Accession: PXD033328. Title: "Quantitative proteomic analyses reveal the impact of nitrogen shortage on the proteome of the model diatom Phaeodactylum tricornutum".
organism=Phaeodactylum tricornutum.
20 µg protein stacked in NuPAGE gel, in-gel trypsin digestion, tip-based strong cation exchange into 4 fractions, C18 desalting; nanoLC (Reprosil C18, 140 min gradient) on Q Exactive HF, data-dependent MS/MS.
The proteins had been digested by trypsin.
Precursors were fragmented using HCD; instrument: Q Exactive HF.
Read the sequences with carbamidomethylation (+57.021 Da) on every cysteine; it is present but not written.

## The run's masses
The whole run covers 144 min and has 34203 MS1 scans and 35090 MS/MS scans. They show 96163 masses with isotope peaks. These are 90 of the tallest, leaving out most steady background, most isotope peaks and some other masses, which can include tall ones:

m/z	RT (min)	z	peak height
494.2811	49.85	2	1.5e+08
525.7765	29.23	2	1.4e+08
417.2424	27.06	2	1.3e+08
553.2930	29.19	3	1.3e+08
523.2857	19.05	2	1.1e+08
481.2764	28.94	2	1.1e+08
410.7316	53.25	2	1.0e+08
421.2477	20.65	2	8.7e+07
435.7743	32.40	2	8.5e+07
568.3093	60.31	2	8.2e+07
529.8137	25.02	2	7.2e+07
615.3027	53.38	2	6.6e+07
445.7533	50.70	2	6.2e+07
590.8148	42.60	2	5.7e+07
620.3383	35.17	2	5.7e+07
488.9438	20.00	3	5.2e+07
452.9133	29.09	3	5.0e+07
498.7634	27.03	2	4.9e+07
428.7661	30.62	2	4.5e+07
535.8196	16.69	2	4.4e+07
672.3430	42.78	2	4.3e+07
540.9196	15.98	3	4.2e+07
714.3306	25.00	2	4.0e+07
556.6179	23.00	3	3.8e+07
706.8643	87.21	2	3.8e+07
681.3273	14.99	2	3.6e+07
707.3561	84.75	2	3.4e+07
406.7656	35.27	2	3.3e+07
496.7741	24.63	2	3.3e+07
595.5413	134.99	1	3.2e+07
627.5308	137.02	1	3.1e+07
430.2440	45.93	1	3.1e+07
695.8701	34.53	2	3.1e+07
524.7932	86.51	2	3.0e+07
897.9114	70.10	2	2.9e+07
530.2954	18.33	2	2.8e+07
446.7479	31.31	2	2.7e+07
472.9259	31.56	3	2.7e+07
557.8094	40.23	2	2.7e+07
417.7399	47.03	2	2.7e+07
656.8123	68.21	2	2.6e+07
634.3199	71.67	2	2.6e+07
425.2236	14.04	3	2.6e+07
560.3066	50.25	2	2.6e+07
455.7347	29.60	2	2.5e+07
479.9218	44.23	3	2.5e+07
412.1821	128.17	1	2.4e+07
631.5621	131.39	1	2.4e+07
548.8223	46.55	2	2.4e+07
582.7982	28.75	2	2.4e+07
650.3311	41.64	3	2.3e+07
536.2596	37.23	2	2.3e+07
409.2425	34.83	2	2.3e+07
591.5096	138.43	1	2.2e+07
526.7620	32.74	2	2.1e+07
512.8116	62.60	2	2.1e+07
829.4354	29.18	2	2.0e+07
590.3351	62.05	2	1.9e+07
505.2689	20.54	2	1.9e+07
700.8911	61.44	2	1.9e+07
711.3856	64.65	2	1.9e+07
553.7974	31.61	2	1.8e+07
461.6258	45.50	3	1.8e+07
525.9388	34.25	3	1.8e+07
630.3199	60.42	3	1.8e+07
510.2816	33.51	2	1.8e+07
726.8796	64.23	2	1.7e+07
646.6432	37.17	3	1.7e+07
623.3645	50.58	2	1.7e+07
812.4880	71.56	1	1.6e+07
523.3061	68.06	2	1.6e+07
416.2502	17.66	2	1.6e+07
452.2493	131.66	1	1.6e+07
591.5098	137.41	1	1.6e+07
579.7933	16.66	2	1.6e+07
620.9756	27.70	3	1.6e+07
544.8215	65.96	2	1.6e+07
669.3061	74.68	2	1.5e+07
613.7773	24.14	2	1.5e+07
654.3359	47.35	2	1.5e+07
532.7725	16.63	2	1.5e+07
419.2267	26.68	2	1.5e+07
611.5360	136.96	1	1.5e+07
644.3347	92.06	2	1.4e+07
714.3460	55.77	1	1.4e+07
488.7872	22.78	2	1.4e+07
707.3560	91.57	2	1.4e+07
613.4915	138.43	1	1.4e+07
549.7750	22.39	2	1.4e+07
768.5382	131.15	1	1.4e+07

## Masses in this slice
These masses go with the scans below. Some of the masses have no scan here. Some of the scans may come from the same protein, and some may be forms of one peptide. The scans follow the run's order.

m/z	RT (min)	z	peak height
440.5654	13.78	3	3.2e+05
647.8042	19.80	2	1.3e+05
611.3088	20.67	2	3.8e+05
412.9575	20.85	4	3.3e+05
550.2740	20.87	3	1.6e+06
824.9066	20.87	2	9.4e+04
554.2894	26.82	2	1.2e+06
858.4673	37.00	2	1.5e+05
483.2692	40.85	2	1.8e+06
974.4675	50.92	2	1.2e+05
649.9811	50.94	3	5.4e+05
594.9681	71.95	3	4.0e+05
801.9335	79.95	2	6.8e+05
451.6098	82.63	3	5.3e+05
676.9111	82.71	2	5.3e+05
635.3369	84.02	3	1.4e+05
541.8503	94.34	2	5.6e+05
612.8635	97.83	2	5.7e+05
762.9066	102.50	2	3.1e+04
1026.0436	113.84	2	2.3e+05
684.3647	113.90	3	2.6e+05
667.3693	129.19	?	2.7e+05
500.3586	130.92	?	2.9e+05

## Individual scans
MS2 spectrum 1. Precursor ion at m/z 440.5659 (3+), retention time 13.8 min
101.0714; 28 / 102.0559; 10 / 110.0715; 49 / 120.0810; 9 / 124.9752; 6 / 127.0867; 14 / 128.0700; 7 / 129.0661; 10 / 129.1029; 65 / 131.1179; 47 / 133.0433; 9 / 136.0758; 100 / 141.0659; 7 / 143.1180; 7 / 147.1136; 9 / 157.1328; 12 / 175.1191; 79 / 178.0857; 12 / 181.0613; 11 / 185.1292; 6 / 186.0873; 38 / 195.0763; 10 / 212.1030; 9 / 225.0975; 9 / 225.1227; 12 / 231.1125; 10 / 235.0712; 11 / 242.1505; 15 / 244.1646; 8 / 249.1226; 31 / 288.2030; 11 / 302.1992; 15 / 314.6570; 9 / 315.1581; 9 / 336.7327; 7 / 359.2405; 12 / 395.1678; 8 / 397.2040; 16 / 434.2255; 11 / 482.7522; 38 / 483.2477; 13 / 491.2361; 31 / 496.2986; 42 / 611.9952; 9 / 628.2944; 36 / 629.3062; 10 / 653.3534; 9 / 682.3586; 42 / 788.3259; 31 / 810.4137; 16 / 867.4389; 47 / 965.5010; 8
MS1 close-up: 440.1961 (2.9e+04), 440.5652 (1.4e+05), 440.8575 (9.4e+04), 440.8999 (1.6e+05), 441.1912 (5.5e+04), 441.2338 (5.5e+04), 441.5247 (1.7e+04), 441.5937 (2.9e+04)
Interpretation: IQNPGQGEHAIR
Confidence in the match: 99%
From: Pre-mRNA-splicing factor ISY1 (PTTT1_LOCUS51474, A0A8J9X8W5)
What each peak is: 175.1191 (y1) | 288.2030 (y2) | 359.2405 (y3) | 496.2986 (y4) | 682.3586 (y6) | 867.4389 (y8) | 434.2255 (y8++) | 482.7522 (y9++) | 242.1505 (b2) | 397.2040 (y7-NH3++) | 225.1227 (b2-NH3) | 395.1678 (int GEHA) | 101.0714 (imm. Q) | 102.0559 (imm. E) | 110.0715 (imm. H)

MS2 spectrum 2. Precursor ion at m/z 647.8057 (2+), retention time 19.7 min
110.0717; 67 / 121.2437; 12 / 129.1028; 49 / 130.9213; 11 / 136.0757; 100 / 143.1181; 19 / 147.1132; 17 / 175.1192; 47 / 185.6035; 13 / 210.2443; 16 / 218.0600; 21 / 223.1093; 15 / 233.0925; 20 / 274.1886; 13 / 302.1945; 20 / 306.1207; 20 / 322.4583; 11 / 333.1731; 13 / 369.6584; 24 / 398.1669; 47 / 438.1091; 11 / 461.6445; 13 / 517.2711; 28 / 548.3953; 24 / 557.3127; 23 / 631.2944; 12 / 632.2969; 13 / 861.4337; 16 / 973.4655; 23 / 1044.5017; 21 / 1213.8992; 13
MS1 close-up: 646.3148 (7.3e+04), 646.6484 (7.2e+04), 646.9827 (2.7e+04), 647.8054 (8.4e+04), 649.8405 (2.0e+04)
Interpretation: YSAGGGGLDGGEVR
Confidence in the match: 90%
From: HSF-type DNA-binding domain-containing protein (PHATRDRAFT_49567, B7GB24)
What each peak is: 175.1192 (y1) | 274.1886 (y2) | 517.2711 (y5) | 632.2969 (y6) | 973.4655 (y11) | 1044.5017 (y12) | 233.0925 (b2-H2O) | 223.1093 (a2) | 136.0757 (imm. Y)

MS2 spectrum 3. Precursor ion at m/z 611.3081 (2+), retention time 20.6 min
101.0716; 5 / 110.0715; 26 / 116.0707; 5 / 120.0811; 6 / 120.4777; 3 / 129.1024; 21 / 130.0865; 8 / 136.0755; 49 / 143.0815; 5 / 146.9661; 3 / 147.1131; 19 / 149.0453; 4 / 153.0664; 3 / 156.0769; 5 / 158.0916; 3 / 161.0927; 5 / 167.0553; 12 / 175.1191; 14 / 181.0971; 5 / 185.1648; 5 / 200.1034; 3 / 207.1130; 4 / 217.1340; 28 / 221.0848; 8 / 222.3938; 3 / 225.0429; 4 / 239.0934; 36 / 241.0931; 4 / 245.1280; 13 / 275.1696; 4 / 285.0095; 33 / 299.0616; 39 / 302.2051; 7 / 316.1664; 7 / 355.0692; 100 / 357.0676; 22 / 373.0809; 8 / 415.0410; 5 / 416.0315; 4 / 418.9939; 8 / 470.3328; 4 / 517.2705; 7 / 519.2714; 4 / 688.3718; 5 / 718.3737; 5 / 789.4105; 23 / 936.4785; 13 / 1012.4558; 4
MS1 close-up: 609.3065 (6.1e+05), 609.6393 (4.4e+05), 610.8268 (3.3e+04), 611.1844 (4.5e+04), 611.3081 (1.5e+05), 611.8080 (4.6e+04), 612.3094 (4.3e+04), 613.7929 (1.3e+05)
Interpretation: STPFAAQTAAEK
Confidence in the match: 90%
From: Small ribosomal subunit protein uS11c (rps11, A0T0J9)
What each peak is: 147.1131 (y1) | 718.3737 (y7) | 789.4105 (y8) | 936.4785 (y9) | 517.2705 (y10++) | 129.1024 (y1-H2O) | 130.0865 (y1-NH3) | 161.0927 (a2) | 101.0716 (imm. Q) | 120.0811 (imm. F)

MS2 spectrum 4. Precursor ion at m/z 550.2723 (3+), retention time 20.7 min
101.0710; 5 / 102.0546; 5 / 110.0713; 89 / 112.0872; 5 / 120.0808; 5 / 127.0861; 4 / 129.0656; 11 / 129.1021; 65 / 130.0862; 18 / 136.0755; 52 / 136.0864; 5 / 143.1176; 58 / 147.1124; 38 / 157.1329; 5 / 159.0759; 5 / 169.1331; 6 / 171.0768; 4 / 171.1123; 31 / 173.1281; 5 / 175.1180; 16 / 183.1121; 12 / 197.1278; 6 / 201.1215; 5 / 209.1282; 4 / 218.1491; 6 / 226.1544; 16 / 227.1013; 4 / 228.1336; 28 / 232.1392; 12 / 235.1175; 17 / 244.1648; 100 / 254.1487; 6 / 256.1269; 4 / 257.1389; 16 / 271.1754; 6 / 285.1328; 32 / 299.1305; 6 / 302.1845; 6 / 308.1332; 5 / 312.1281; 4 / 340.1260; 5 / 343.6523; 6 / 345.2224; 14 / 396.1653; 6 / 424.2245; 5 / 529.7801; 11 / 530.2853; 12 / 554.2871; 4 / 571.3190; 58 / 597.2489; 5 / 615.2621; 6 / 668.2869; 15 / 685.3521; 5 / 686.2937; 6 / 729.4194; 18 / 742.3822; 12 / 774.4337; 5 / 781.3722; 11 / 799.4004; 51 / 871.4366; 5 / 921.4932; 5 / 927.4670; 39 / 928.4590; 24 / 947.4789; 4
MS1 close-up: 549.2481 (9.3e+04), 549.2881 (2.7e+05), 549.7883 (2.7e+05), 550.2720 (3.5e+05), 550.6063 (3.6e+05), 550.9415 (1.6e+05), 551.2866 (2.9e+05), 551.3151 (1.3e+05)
Interpretation: ENHPHALYSAGIDPK
Confidence in the match: 90%
From: AAA+ ATPase domain-containing protein (PHATRDRAFT_42434, B7FR99)
What each peak is: 147.1124 (y1) | 244.1648 (y2) | 615.2621 (b5) | 308.1332 (b5++) | 686.2937 (b6) | 343.6523 (b6++) | 129.1021 (y1-H2O) | 130.0862 (y1-NH3) | 226.1544 (y2-H2O) | 597.2489 (b5-H2O) | 299.1305 (b5-H2O++) | 668.2869 (b6-H2O) | 781.3722 (b7-H2O) | 102.0546 (a1) | 110.0713 (imm. H) | 136.0755 (imm. Y)

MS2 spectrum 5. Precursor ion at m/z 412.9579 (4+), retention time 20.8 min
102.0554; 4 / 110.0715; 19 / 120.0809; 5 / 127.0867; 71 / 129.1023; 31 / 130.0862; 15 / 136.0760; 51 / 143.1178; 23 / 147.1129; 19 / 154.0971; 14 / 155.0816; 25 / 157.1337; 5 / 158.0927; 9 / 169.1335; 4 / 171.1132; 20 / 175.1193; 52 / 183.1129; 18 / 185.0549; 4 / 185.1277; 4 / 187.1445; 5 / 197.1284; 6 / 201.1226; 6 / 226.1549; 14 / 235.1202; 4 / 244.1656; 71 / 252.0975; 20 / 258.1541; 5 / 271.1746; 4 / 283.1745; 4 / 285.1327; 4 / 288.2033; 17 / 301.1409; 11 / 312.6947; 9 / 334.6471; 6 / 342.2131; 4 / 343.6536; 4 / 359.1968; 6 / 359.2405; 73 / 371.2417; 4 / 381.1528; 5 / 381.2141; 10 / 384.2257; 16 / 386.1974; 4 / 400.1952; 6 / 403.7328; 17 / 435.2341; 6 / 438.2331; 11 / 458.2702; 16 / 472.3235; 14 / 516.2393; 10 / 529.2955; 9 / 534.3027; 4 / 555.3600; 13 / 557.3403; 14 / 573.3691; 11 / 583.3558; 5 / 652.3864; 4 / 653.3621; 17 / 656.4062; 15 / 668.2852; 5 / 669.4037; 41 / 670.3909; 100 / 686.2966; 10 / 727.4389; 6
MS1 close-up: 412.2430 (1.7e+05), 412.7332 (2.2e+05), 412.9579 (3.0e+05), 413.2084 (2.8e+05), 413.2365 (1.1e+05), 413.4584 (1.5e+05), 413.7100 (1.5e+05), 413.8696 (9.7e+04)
Same neutral mass as scan 4, at another charge and at about the same time. Recurring here: that scan's b6, b6++, y1 and y2.
Interpretation: ENHPHALYSAGIDPK
Confidence in the match: 99%
From: AAA+ ATPase domain-containing protein (PHATRDRAFT_42434, B7FR99)
What each peak is: 147.1129 (y1) | 244.1656 (y2) | 359.1968 (y3) | 529.2955 (y5) | 381.1528 (b3) | 686.2966 (b6) | 343.6536 (b6++) | 400.1952 (b7++) | 129.1023 (y1-H2O) | 130.0862 (y1-NH3) | 226.1549 (y2-H2O) | 668.2852 (b6-H2O) | 334.6471 (b6-H2O++) | 516.2393 (b9-H2O++) | 102.0554 (a1) | 110.0715 (imm. H) | 136.0760 (imm. Y)

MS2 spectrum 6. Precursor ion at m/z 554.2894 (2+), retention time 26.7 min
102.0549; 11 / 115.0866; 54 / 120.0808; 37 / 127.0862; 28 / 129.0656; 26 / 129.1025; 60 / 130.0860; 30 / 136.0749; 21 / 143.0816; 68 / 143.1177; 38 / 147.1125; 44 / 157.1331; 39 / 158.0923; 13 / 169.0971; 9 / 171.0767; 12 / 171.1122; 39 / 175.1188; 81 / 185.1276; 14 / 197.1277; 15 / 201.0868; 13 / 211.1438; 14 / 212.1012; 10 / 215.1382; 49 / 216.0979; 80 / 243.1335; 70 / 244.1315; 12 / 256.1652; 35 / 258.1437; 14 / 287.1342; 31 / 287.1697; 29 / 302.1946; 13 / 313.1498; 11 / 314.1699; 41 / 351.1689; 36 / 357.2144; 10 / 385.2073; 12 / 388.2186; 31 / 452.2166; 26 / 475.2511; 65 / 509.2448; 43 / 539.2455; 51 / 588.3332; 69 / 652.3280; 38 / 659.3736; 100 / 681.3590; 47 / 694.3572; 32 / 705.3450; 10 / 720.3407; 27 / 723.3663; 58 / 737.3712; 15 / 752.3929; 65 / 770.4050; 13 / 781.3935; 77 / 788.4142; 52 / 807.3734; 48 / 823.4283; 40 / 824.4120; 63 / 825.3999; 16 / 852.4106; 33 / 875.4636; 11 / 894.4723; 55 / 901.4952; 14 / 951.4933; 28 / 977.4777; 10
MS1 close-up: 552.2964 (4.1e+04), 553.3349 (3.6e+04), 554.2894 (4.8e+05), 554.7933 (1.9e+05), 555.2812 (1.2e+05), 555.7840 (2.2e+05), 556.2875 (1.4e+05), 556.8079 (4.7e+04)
Interpretation: AALEALSTGM[+15.9949]K
Confidence in the match: 99%
From: Small ribosomal subunit protein uS11c (rps11, A0T0J9)
What each peak is: 147.1125 (y1) | 351.1689 (y3) | 452.2166 (y4) | 539.2455 (y5) | 652.3280 (y6) | 723.3663 (y7) | 852.4106 (y8) | 143.0816 (b2) | 256.1652 (b3) | 385.2073 (b4) | 129.1025 (y1-H2O) | 130.0860 (y1-NH3) | 287.1697 (y3-CH4SO) | 388.2186 (y4-CH4SO) | 475.2511 (y5-CH4SO) | 588.3332 (y6-CH4SO) | 659.3736 (y7-CH4SO) | 788.4142 (y8-CH4SO) | 901.4952 (y9-CH4SO) | 115.0866 (a2) | 357.2144 (a4) | 314.1699 (int ALE) | 102.0549 (imm. E)

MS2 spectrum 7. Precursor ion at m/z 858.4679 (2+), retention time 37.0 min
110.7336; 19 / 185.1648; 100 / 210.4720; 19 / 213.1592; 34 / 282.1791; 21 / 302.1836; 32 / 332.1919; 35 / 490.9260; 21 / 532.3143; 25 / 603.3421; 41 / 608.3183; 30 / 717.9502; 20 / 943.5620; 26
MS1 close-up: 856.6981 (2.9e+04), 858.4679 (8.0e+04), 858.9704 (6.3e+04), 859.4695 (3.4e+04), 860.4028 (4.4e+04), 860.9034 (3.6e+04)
Interpretation: VISSSGGNAGLAVATVGQK
Confidence in the match: 90%
From: L-serine ammonia-lyase (PTTT1_LOCUS17573, A0A8J9SK00)
What each peak is: 332.1919 (y3) | 532.3143 (y5) | 603.3421 (y6) | 943.5620 (y10) | 213.1592 (b2) | 282.1791 (b3-H2O) | 185.1648 (a2)

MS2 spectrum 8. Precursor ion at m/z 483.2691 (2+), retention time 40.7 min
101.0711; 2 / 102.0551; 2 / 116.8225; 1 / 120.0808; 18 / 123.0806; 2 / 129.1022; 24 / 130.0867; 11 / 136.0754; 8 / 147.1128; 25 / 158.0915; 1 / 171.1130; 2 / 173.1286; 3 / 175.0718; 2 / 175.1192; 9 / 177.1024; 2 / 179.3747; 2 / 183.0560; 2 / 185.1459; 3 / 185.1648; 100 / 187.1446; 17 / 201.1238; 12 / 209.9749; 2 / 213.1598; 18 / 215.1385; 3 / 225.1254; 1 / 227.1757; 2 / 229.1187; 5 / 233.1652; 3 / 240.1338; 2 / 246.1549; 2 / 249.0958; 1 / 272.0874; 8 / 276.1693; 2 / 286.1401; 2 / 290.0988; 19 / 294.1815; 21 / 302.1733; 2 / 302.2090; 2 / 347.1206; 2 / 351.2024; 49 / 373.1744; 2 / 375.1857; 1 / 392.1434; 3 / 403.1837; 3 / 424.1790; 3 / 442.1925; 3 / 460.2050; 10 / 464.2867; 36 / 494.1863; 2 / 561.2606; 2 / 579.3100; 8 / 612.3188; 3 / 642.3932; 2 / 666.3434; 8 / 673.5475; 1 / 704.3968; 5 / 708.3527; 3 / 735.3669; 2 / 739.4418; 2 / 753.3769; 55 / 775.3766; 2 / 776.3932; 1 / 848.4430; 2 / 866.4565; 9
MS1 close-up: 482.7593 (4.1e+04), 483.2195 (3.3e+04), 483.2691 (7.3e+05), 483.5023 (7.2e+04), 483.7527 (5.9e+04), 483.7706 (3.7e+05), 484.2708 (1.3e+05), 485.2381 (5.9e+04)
Interpretation: VLSSDIGFK
Confidence in the match: 99%
From: AAA+ ATPase domain-containing protein (PHATRDRAFT_42434, B7FR99)
What each peak is: 147.1128 (y1) | 294.1815 (y2) | 351.2024 (y3) | 464.2867 (y4) | 579.3100 (y5) | 666.3434 (y6) | 753.3769 (y7) | 866.4565 (y8) | 213.1598 (b2) | 129.1022 (y1-H2O) | 130.0867 (y1-NH3) | 276.1693 (y2-H2O) | 735.3669 (y7-H2O) | 848.4430 (y8-H2O) | 185.1648 (a2) | 171.1130 (int IG) | 173.1286 (int LS-CO) | 175.0718 (int SS) | 201.1238 (int LS) | 229.1187 (int DI) | 272.0874 (int SSD-H2O) | 286.1401 (int DIG) | 290.0988 (int SSD) | 373.1744 (int SDIG) | 403.1837 (int LSSD) | 120.0808 (imm. F)

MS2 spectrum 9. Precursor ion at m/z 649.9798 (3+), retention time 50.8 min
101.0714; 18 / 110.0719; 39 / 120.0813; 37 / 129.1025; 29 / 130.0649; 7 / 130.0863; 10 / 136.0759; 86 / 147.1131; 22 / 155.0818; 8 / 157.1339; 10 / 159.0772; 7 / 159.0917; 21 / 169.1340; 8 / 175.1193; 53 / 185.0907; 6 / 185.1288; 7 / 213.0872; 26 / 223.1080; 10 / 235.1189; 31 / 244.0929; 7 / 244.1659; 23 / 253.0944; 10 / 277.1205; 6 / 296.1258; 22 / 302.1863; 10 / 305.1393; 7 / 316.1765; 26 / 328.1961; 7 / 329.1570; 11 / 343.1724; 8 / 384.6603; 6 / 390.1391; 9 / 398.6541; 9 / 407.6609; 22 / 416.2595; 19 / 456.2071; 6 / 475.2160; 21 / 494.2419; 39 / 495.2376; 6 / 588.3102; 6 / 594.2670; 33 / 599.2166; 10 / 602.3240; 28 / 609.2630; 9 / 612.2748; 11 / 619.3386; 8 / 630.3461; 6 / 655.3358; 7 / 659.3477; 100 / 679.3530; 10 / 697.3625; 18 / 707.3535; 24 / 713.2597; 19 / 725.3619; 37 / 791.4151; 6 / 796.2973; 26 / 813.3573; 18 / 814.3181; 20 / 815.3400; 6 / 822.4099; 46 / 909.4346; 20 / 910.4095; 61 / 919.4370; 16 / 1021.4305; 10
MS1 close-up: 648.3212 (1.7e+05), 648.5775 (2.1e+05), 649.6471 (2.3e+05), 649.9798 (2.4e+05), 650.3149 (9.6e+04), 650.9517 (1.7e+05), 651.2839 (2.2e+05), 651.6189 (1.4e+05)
Interpretation: HPVYDIPDTSYGGEAGLR via the M+1 peak
Confidence in the match: 99%
From: O-acetylhomoserine (PHATRDRAFT_50964, B7G117)
What each peak is: 175.1193 (y1) | 416.2595 (y4) | 602.3240 (y6) | 659.3477 (y7) | 909.4346 (y9) | 235.1189 (b2) | 612.2748 (b5) | 725.3619 (b6) | 822.4099 (b7) | 328.1961 (y3-NH3) | 316.1765 (b3-H2O) | 594.2670 (b5-H2O) | 707.3535 (b6-H2O) | 919.4370 (b8-H2O) | 697.3625 (a6) | 185.0907 (int PD-CO) | 213.0872 (int PD) | 244.0929 (int GGE) | 475.2160 (int PVYD) | 110.0719 (imm. H) | 136.0759 (imm. Y)

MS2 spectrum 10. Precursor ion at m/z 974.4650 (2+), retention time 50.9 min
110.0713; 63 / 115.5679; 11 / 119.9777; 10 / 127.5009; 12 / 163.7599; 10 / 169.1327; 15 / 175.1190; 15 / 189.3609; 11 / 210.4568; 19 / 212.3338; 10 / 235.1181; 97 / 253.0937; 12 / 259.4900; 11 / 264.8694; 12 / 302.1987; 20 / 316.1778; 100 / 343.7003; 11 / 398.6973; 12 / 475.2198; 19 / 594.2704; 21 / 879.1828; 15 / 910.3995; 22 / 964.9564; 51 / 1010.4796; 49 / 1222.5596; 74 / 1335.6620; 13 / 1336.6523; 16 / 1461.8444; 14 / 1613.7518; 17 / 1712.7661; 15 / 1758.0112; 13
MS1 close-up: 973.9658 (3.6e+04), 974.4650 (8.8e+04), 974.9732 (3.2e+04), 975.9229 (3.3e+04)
Interpretation: HPVYDIPDTSYGGEAGLR via the M+1 peak
Confidence in the match: 90%
From: O-acetylhomoserine (PHATRDRAFT_50964, B7G117)
What each peak is: 175.1190 (y1) | 1010.4796 (y10) | 1222.5596 (y12) | 1335.6620 (y13) | 1613.7518 (y15) | 235.1181 (b2) | 316.1778 (b3-H2O) | 594.2704 (b5-H2O) | 964.9564 (precursor-H2O++) | 475.2198 (int PVYD) | 110.0713 (imm. H)

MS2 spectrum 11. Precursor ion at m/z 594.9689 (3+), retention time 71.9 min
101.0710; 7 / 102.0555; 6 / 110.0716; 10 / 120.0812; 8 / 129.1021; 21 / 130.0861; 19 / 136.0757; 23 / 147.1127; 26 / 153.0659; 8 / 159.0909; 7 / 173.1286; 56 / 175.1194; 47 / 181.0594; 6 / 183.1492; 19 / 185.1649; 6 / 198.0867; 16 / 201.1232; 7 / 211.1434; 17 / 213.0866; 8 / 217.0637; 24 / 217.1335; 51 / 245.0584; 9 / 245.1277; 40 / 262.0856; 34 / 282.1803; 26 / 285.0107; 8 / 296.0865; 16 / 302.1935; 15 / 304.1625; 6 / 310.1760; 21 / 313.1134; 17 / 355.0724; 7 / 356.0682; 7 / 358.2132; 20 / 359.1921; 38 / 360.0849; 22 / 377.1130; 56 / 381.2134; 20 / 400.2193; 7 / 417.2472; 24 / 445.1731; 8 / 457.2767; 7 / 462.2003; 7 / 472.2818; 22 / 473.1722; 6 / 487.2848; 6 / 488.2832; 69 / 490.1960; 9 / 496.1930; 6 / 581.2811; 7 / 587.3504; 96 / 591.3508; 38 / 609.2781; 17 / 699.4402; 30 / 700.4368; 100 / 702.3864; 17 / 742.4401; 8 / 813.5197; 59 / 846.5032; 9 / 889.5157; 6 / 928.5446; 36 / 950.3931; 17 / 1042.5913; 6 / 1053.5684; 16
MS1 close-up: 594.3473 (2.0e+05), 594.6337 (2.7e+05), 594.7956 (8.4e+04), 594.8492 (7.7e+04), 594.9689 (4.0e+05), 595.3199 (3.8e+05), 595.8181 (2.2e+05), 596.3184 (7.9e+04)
Interpretation: WGHDLPDELQPLAYK via the M+1 peak
Confidence in the match: 99%
From: O-acetylhomoserine (PHATRDRAFT_50964, B7G117)
What each peak is: 147.1127 (y1) | 310.1760 (y2) | 381.2134 (y3) | 591.3508 (y5) | 496.1930 (b4) | 609.2781 (b5) | 950.3931 (b8) | 129.1021 (y1-H2O) | 130.0861 (y1-NH3) | 702.3864 (y6-NH3) | 581.2811 (a5) | 101.0710 (imm. Q) | 102.0555 (imm. E) | 110.0716 (imm. H) | 136.0757 (imm. Y) | 159.0909 (imm. W)

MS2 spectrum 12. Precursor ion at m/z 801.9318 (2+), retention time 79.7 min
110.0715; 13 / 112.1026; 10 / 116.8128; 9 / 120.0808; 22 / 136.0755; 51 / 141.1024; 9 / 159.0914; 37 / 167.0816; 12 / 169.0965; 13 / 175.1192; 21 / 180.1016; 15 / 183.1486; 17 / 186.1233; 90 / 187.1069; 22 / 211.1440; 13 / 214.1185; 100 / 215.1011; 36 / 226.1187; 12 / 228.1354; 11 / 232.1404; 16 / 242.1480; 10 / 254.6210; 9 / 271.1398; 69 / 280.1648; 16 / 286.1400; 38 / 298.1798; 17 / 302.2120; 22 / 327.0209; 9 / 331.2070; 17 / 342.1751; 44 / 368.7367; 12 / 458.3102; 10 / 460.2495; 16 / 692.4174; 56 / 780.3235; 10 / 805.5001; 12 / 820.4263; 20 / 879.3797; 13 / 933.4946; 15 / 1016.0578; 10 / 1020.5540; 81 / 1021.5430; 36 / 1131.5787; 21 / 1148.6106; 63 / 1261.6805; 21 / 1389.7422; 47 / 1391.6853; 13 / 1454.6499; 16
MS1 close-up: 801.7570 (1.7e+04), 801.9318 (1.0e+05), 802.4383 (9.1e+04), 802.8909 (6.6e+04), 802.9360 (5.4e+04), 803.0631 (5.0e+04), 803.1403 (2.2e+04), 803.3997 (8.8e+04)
Interpretation: NVGAIQSLNFVEVGR
Confidence in the match: 99%
From: AAA+ ATPase domain-containing protein (PHATRDRAFT_42434, B7FR99)
What each peak is: 175.1192 (y1) | 232.1404 (y2) | 331.2070 (y3) | 460.2495 (y4) | 820.4263 (y7) | 1020.5540 (y9) | 1148.6106 (y10) | 1261.6805 (y11) | 1389.7422 (y13) | 214.1185 (b2) | 271.1398 (b3) | 342.1751 (b4) | 1131.5787 (y10-NH3) | 186.1233 (a2) | 228.1354 (int LN) | 242.1480 (int IQ) | 286.1400 (int EVG) | 120.0808 (imm. F)

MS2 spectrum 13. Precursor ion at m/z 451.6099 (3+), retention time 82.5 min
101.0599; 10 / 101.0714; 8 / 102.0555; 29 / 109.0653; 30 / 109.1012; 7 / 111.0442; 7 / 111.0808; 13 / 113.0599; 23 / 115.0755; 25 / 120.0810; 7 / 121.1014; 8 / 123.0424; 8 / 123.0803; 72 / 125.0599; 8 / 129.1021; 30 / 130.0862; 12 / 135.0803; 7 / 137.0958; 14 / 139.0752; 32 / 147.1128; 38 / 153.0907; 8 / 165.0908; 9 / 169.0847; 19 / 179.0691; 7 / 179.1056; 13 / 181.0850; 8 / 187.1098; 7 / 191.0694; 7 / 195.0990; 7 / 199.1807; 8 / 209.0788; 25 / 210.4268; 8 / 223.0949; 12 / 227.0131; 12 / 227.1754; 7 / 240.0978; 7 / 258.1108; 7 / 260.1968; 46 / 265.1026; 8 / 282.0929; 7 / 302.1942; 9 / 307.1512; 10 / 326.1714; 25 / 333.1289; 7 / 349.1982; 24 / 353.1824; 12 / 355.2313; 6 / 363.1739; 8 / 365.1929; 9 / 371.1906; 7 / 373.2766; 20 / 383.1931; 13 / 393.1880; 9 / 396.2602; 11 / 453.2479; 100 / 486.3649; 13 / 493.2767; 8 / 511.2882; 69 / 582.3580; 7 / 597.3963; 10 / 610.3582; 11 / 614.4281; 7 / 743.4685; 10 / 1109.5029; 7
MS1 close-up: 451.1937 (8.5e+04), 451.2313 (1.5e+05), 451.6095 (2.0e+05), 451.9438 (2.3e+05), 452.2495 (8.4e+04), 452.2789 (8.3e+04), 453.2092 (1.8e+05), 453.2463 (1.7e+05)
Interpretation: KGPLDVEQLLLK
Confidence in the match: 99%
From: AAA+ ATPase domain-containing protein (PHATRDRAFT_42434, B7FR99)
What each peak is: 147.1128 (y1) | 260.1968 (y2) | 373.2766 (y3) | 486.3649 (y4) | 614.4281 (y5) | 743.4685 (y6) | 396.2602 (b4) | 511.2882 (b5) | 610.3582 (b6) | 129.1021 (y1-H2O) | 130.0862 (y1-NH3) | 597.3963 (y5-NH3) | 493.2767 (b5-H2O) | 582.3580 (a6) | 326.1714 (int PLD) | 353.1824 (int EQL-H2O) | 355.2313 (int QLL) | 371.1906 (int EQL) | 383.1931 (int GPLD) | 101.0714 (imm. Q) | 102.0555 (imm. E)

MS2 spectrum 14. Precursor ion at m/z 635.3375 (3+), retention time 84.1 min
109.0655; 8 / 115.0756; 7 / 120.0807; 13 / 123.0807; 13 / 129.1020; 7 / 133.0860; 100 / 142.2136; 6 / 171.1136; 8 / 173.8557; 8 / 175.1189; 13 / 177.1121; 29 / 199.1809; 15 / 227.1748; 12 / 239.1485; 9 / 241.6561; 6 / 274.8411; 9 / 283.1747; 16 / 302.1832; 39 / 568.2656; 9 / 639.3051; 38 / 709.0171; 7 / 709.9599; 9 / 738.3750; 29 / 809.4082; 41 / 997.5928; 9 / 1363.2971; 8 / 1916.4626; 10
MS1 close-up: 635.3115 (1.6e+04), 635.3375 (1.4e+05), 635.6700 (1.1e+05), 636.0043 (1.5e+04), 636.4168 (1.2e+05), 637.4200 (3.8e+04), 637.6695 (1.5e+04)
Interpretation: ILVEPACGAALAVAYTER
Confidence in the match: 90%
From: L-serine ammonia-lyase (PTTT1_LOCUS17573, A0A8J9SK00)
What each peak is: 175.1189 (y1) | 568.2656 (y4) | 639.3051 (y5) | 738.3750 (y6) | 809.4082 (y7) | 227.1748 (b2) | 199.1809 (a2)

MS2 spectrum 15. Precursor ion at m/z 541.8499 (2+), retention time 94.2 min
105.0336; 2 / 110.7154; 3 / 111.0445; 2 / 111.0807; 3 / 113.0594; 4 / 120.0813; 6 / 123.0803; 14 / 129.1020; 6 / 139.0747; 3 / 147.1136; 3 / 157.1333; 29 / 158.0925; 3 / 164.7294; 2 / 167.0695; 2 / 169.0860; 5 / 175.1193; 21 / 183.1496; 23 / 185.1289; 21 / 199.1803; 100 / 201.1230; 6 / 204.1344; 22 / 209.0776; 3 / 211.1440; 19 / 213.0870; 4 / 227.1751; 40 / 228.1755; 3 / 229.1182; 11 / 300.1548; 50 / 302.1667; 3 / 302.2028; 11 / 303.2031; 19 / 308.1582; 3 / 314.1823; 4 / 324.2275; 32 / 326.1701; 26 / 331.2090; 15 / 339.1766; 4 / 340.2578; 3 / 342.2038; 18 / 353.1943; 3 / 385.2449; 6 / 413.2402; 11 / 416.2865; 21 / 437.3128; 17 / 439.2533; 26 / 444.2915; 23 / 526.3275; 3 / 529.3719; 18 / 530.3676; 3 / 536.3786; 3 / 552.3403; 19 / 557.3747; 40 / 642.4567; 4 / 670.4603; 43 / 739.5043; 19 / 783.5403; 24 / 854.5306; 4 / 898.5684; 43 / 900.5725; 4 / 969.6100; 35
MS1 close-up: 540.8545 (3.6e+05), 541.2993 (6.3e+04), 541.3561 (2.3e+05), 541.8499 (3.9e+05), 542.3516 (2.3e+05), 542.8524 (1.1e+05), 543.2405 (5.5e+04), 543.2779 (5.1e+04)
Interpretation: IADLLLLGVR
Confidence in the match: 99%
From: AAA+ ATPase domain-containing protein (PHATRDRAFT_42434, B7FR99)
What each peak is: 175.1193 (y1) | 331.2090 (y3) | 444.2915 (y4) | 557.3747 (y5) | 670.4603 (y6) | 783.5403 (y7) | 898.5684 (y8) | 969.6100 (y9) | 185.1289 (b2) | 300.1548 (b3) | 413.2402 (b4) | 526.3275 (b5) | 158.0925 (y1-NH3) | 314.1823 (y3-NH3) | 157.1333 (a2) | 385.2449 (a4) | 340.2578 (int LLL)
Apparently also in the isolation window: LLDPILLVGK (2+), giving 147.1136 (y1) | 204.1344 (y2) | 227.1751 (b2) | 303.2031 (y3) | 342.2038 (b3) | 416.2865 (y4) | 439.2533 (b4) | 529.3719 (y5) | 552.3403 (b5) | 642.4567 (y6) | 739.5043 (y7) | 854.5306 (y8)

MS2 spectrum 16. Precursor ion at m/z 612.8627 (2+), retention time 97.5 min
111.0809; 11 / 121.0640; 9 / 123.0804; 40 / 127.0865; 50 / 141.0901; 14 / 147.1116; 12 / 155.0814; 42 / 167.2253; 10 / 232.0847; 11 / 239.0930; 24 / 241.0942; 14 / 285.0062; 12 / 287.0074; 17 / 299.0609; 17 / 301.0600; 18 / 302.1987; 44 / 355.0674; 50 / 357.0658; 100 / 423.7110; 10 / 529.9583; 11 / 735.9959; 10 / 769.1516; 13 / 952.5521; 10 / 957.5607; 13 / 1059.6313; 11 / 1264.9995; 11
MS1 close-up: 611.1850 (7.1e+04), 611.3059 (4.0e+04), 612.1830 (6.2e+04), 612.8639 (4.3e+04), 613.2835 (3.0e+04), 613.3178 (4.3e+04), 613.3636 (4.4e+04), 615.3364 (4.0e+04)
Interpretation: GPLDVEQLLLK
Confidence in the match: 90%
From: AAA+ ATPase domain-containing protein (PHATRDRAFT_42434, B7FR99)
What each peak is: 147.1116 (y1) | 957.5607 (y8) | 155.0814 (b2) | 127.0865 (a2)

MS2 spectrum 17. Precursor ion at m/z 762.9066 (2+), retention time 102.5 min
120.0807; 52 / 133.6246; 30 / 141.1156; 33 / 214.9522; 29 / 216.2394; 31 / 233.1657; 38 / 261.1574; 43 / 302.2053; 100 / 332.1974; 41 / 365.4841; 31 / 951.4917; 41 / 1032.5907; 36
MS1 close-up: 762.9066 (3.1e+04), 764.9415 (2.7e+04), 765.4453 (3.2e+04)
Interpretation: LFALEELGNIYSR
Confidence in the match: 90%
From: O-acetylhomoserine (PHATRDRAFT_50964, B7G117)
What each peak is: 951.4917 (y8) | 261.1574 (b2) | 332.1974 (b3) | 233.1657 (a2) | 120.0807 (imm. F)

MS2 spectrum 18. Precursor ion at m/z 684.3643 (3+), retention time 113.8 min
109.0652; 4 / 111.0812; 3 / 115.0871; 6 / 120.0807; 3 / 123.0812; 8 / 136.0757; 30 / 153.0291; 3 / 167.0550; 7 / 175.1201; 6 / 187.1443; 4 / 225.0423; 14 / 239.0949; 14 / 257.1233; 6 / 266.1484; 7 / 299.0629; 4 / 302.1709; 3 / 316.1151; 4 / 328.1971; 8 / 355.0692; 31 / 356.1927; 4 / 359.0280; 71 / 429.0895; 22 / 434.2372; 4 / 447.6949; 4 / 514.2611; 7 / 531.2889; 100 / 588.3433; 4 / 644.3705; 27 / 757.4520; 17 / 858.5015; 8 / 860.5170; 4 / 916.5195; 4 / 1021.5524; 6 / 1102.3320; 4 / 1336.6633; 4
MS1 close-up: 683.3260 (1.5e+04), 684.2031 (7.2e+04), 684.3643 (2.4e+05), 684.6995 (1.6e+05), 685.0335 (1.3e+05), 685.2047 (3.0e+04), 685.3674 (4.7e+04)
Interpretation: AAGGVLFVDEAYTLLPSTAR
Confidence in the match: 99%
From: AAA+ ATPase domain-containing protein (PHATRDRAFT_42434, B7FR99)
What each peak is: 175.1201 (y1) | 434.2372 (y4) | 531.2889 (y5) | 266.1484 (y5++) | 644.3705 (y6) | 757.4520 (y7) | 858.5015 (y8) | 1021.5524 (y9) | 1336.6633 (y12) | 257.1233 (b4) | 356.1927 (b5) | 514.2611 (y5-NH3) | 115.0871 (a2) | 328.1971 (a5) | 316.1151 (int DEA) | 120.0807 (imm. F) | 136.0757 (imm. Y)

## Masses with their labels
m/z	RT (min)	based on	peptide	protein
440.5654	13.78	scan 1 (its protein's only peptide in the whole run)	IQNPGQGEHAIR	Pre-mRNA-splicing factor ISY1 (A0A8J9X8W5) (rests on one peptide)
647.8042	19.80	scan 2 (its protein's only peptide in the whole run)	YSAGGGGLDGGEVR	HSF-type DNA-binding domain-containing protein (B7GB24) (rests on one peptide)
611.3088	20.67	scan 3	STPFAAQTAAEK	rps11
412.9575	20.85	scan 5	ENHPHALYSAGIDPK	AAA+ ATPase domain-containing protein (B7FR99)
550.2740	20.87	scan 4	ENHPHALYSAGIDPK	AAA+ ATPase domain-containing protein (B7FR99)
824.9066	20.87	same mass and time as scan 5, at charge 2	ENHPHALYSAGIDPK	AAA+ ATPase domain-containing protein (B7FR99)
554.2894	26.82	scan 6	AALEALSTGM[+15.9949]K	rps11
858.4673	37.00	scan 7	VISSSGGNAGLAVATVGQK	L-serine ammonia-lyase (A0A8J9SK00)
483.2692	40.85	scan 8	VLSSDIGFK	AAA+ ATPase domain-containing protein (B7FR99)
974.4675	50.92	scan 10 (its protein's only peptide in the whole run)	HPVYDIPDTSYGGEAGLR via the M+1 peak	O-acetylhomoserine (B7G117) (rests on one peptide)
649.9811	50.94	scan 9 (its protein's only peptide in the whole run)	HPVYDIPDTSYGGEAGLR via the M+1 peak	O-acetylhomoserine (B7G117) (rests on one peptide)
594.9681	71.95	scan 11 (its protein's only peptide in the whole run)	WGHDLPDELQPLAYK via the M+1 peak	O-acetylhomoserine (B7G117) (rests on one peptide)
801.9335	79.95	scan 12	NVGAIQSLNFVEVGR	AAA+ ATPase domain-containing protein (B7FR99)
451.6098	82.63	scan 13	KGPLDVEQLLLK	AAA+ ATPase domain-containing protein (B7FR99)
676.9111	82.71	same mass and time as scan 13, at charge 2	KGPLDVEQLLLK	AAA+ ATPase domain-containing protein (B7FR99)
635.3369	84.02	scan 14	ILVEPACGAALAVAYTER	L-serine ammonia-lyase (A0A8J9SK00)
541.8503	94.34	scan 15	IADLLLLGVR	AAA+ ATPase domain-containing protein (B7FR99)
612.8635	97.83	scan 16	GPLDVEQLLLK	AAA+ ATPase domain-containing protein (B7FR99)
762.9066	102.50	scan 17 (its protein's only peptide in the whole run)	LFALEELGNIYSR	O-acetylhomoserine (B7G117) (rests on one peptide)
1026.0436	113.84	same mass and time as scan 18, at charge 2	AAGGVLFVDEAYTLLPSTAR	AAA+ ATPase domain-containing protein (B7FR99)
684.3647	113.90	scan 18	AAGGVLFVDEAYTLLPSTAR	AAA+ ATPase domain-containing protein (B7FR99)
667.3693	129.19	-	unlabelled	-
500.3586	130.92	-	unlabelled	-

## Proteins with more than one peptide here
- Scans 3 and 6: 2 peptides of Small ribosomal subunit protein uS11c (rps11, A0T0J9). These scans cover residues 59-81 of its 130 residues.
- Scans 4, 5, 8, 12, 13, 15, 16 and 18: 7 peptides of AAA+ ATPase domain-containing protein (PHATRDRAFT_42434, B7FR99). These scans cover residues 105-116, 136-150, 259-273, 296-315, 352-360 and 421-430 of its 484 residues.
- Scans 7 and 14: 2 peptides of L-serine ammonia-lyase (PTTT1_LOCUS17573, A0A8J9SK00). These scans cover residues 75-93 and 285-302 of its 340 residues.
- Scans 9, 10, 11 and 17: 3 peptides of O-acetylhomoserine (PHATRDRAFT_50964, B7G117). These scans cover residues 51-63 and 241-273 of its 443 residues.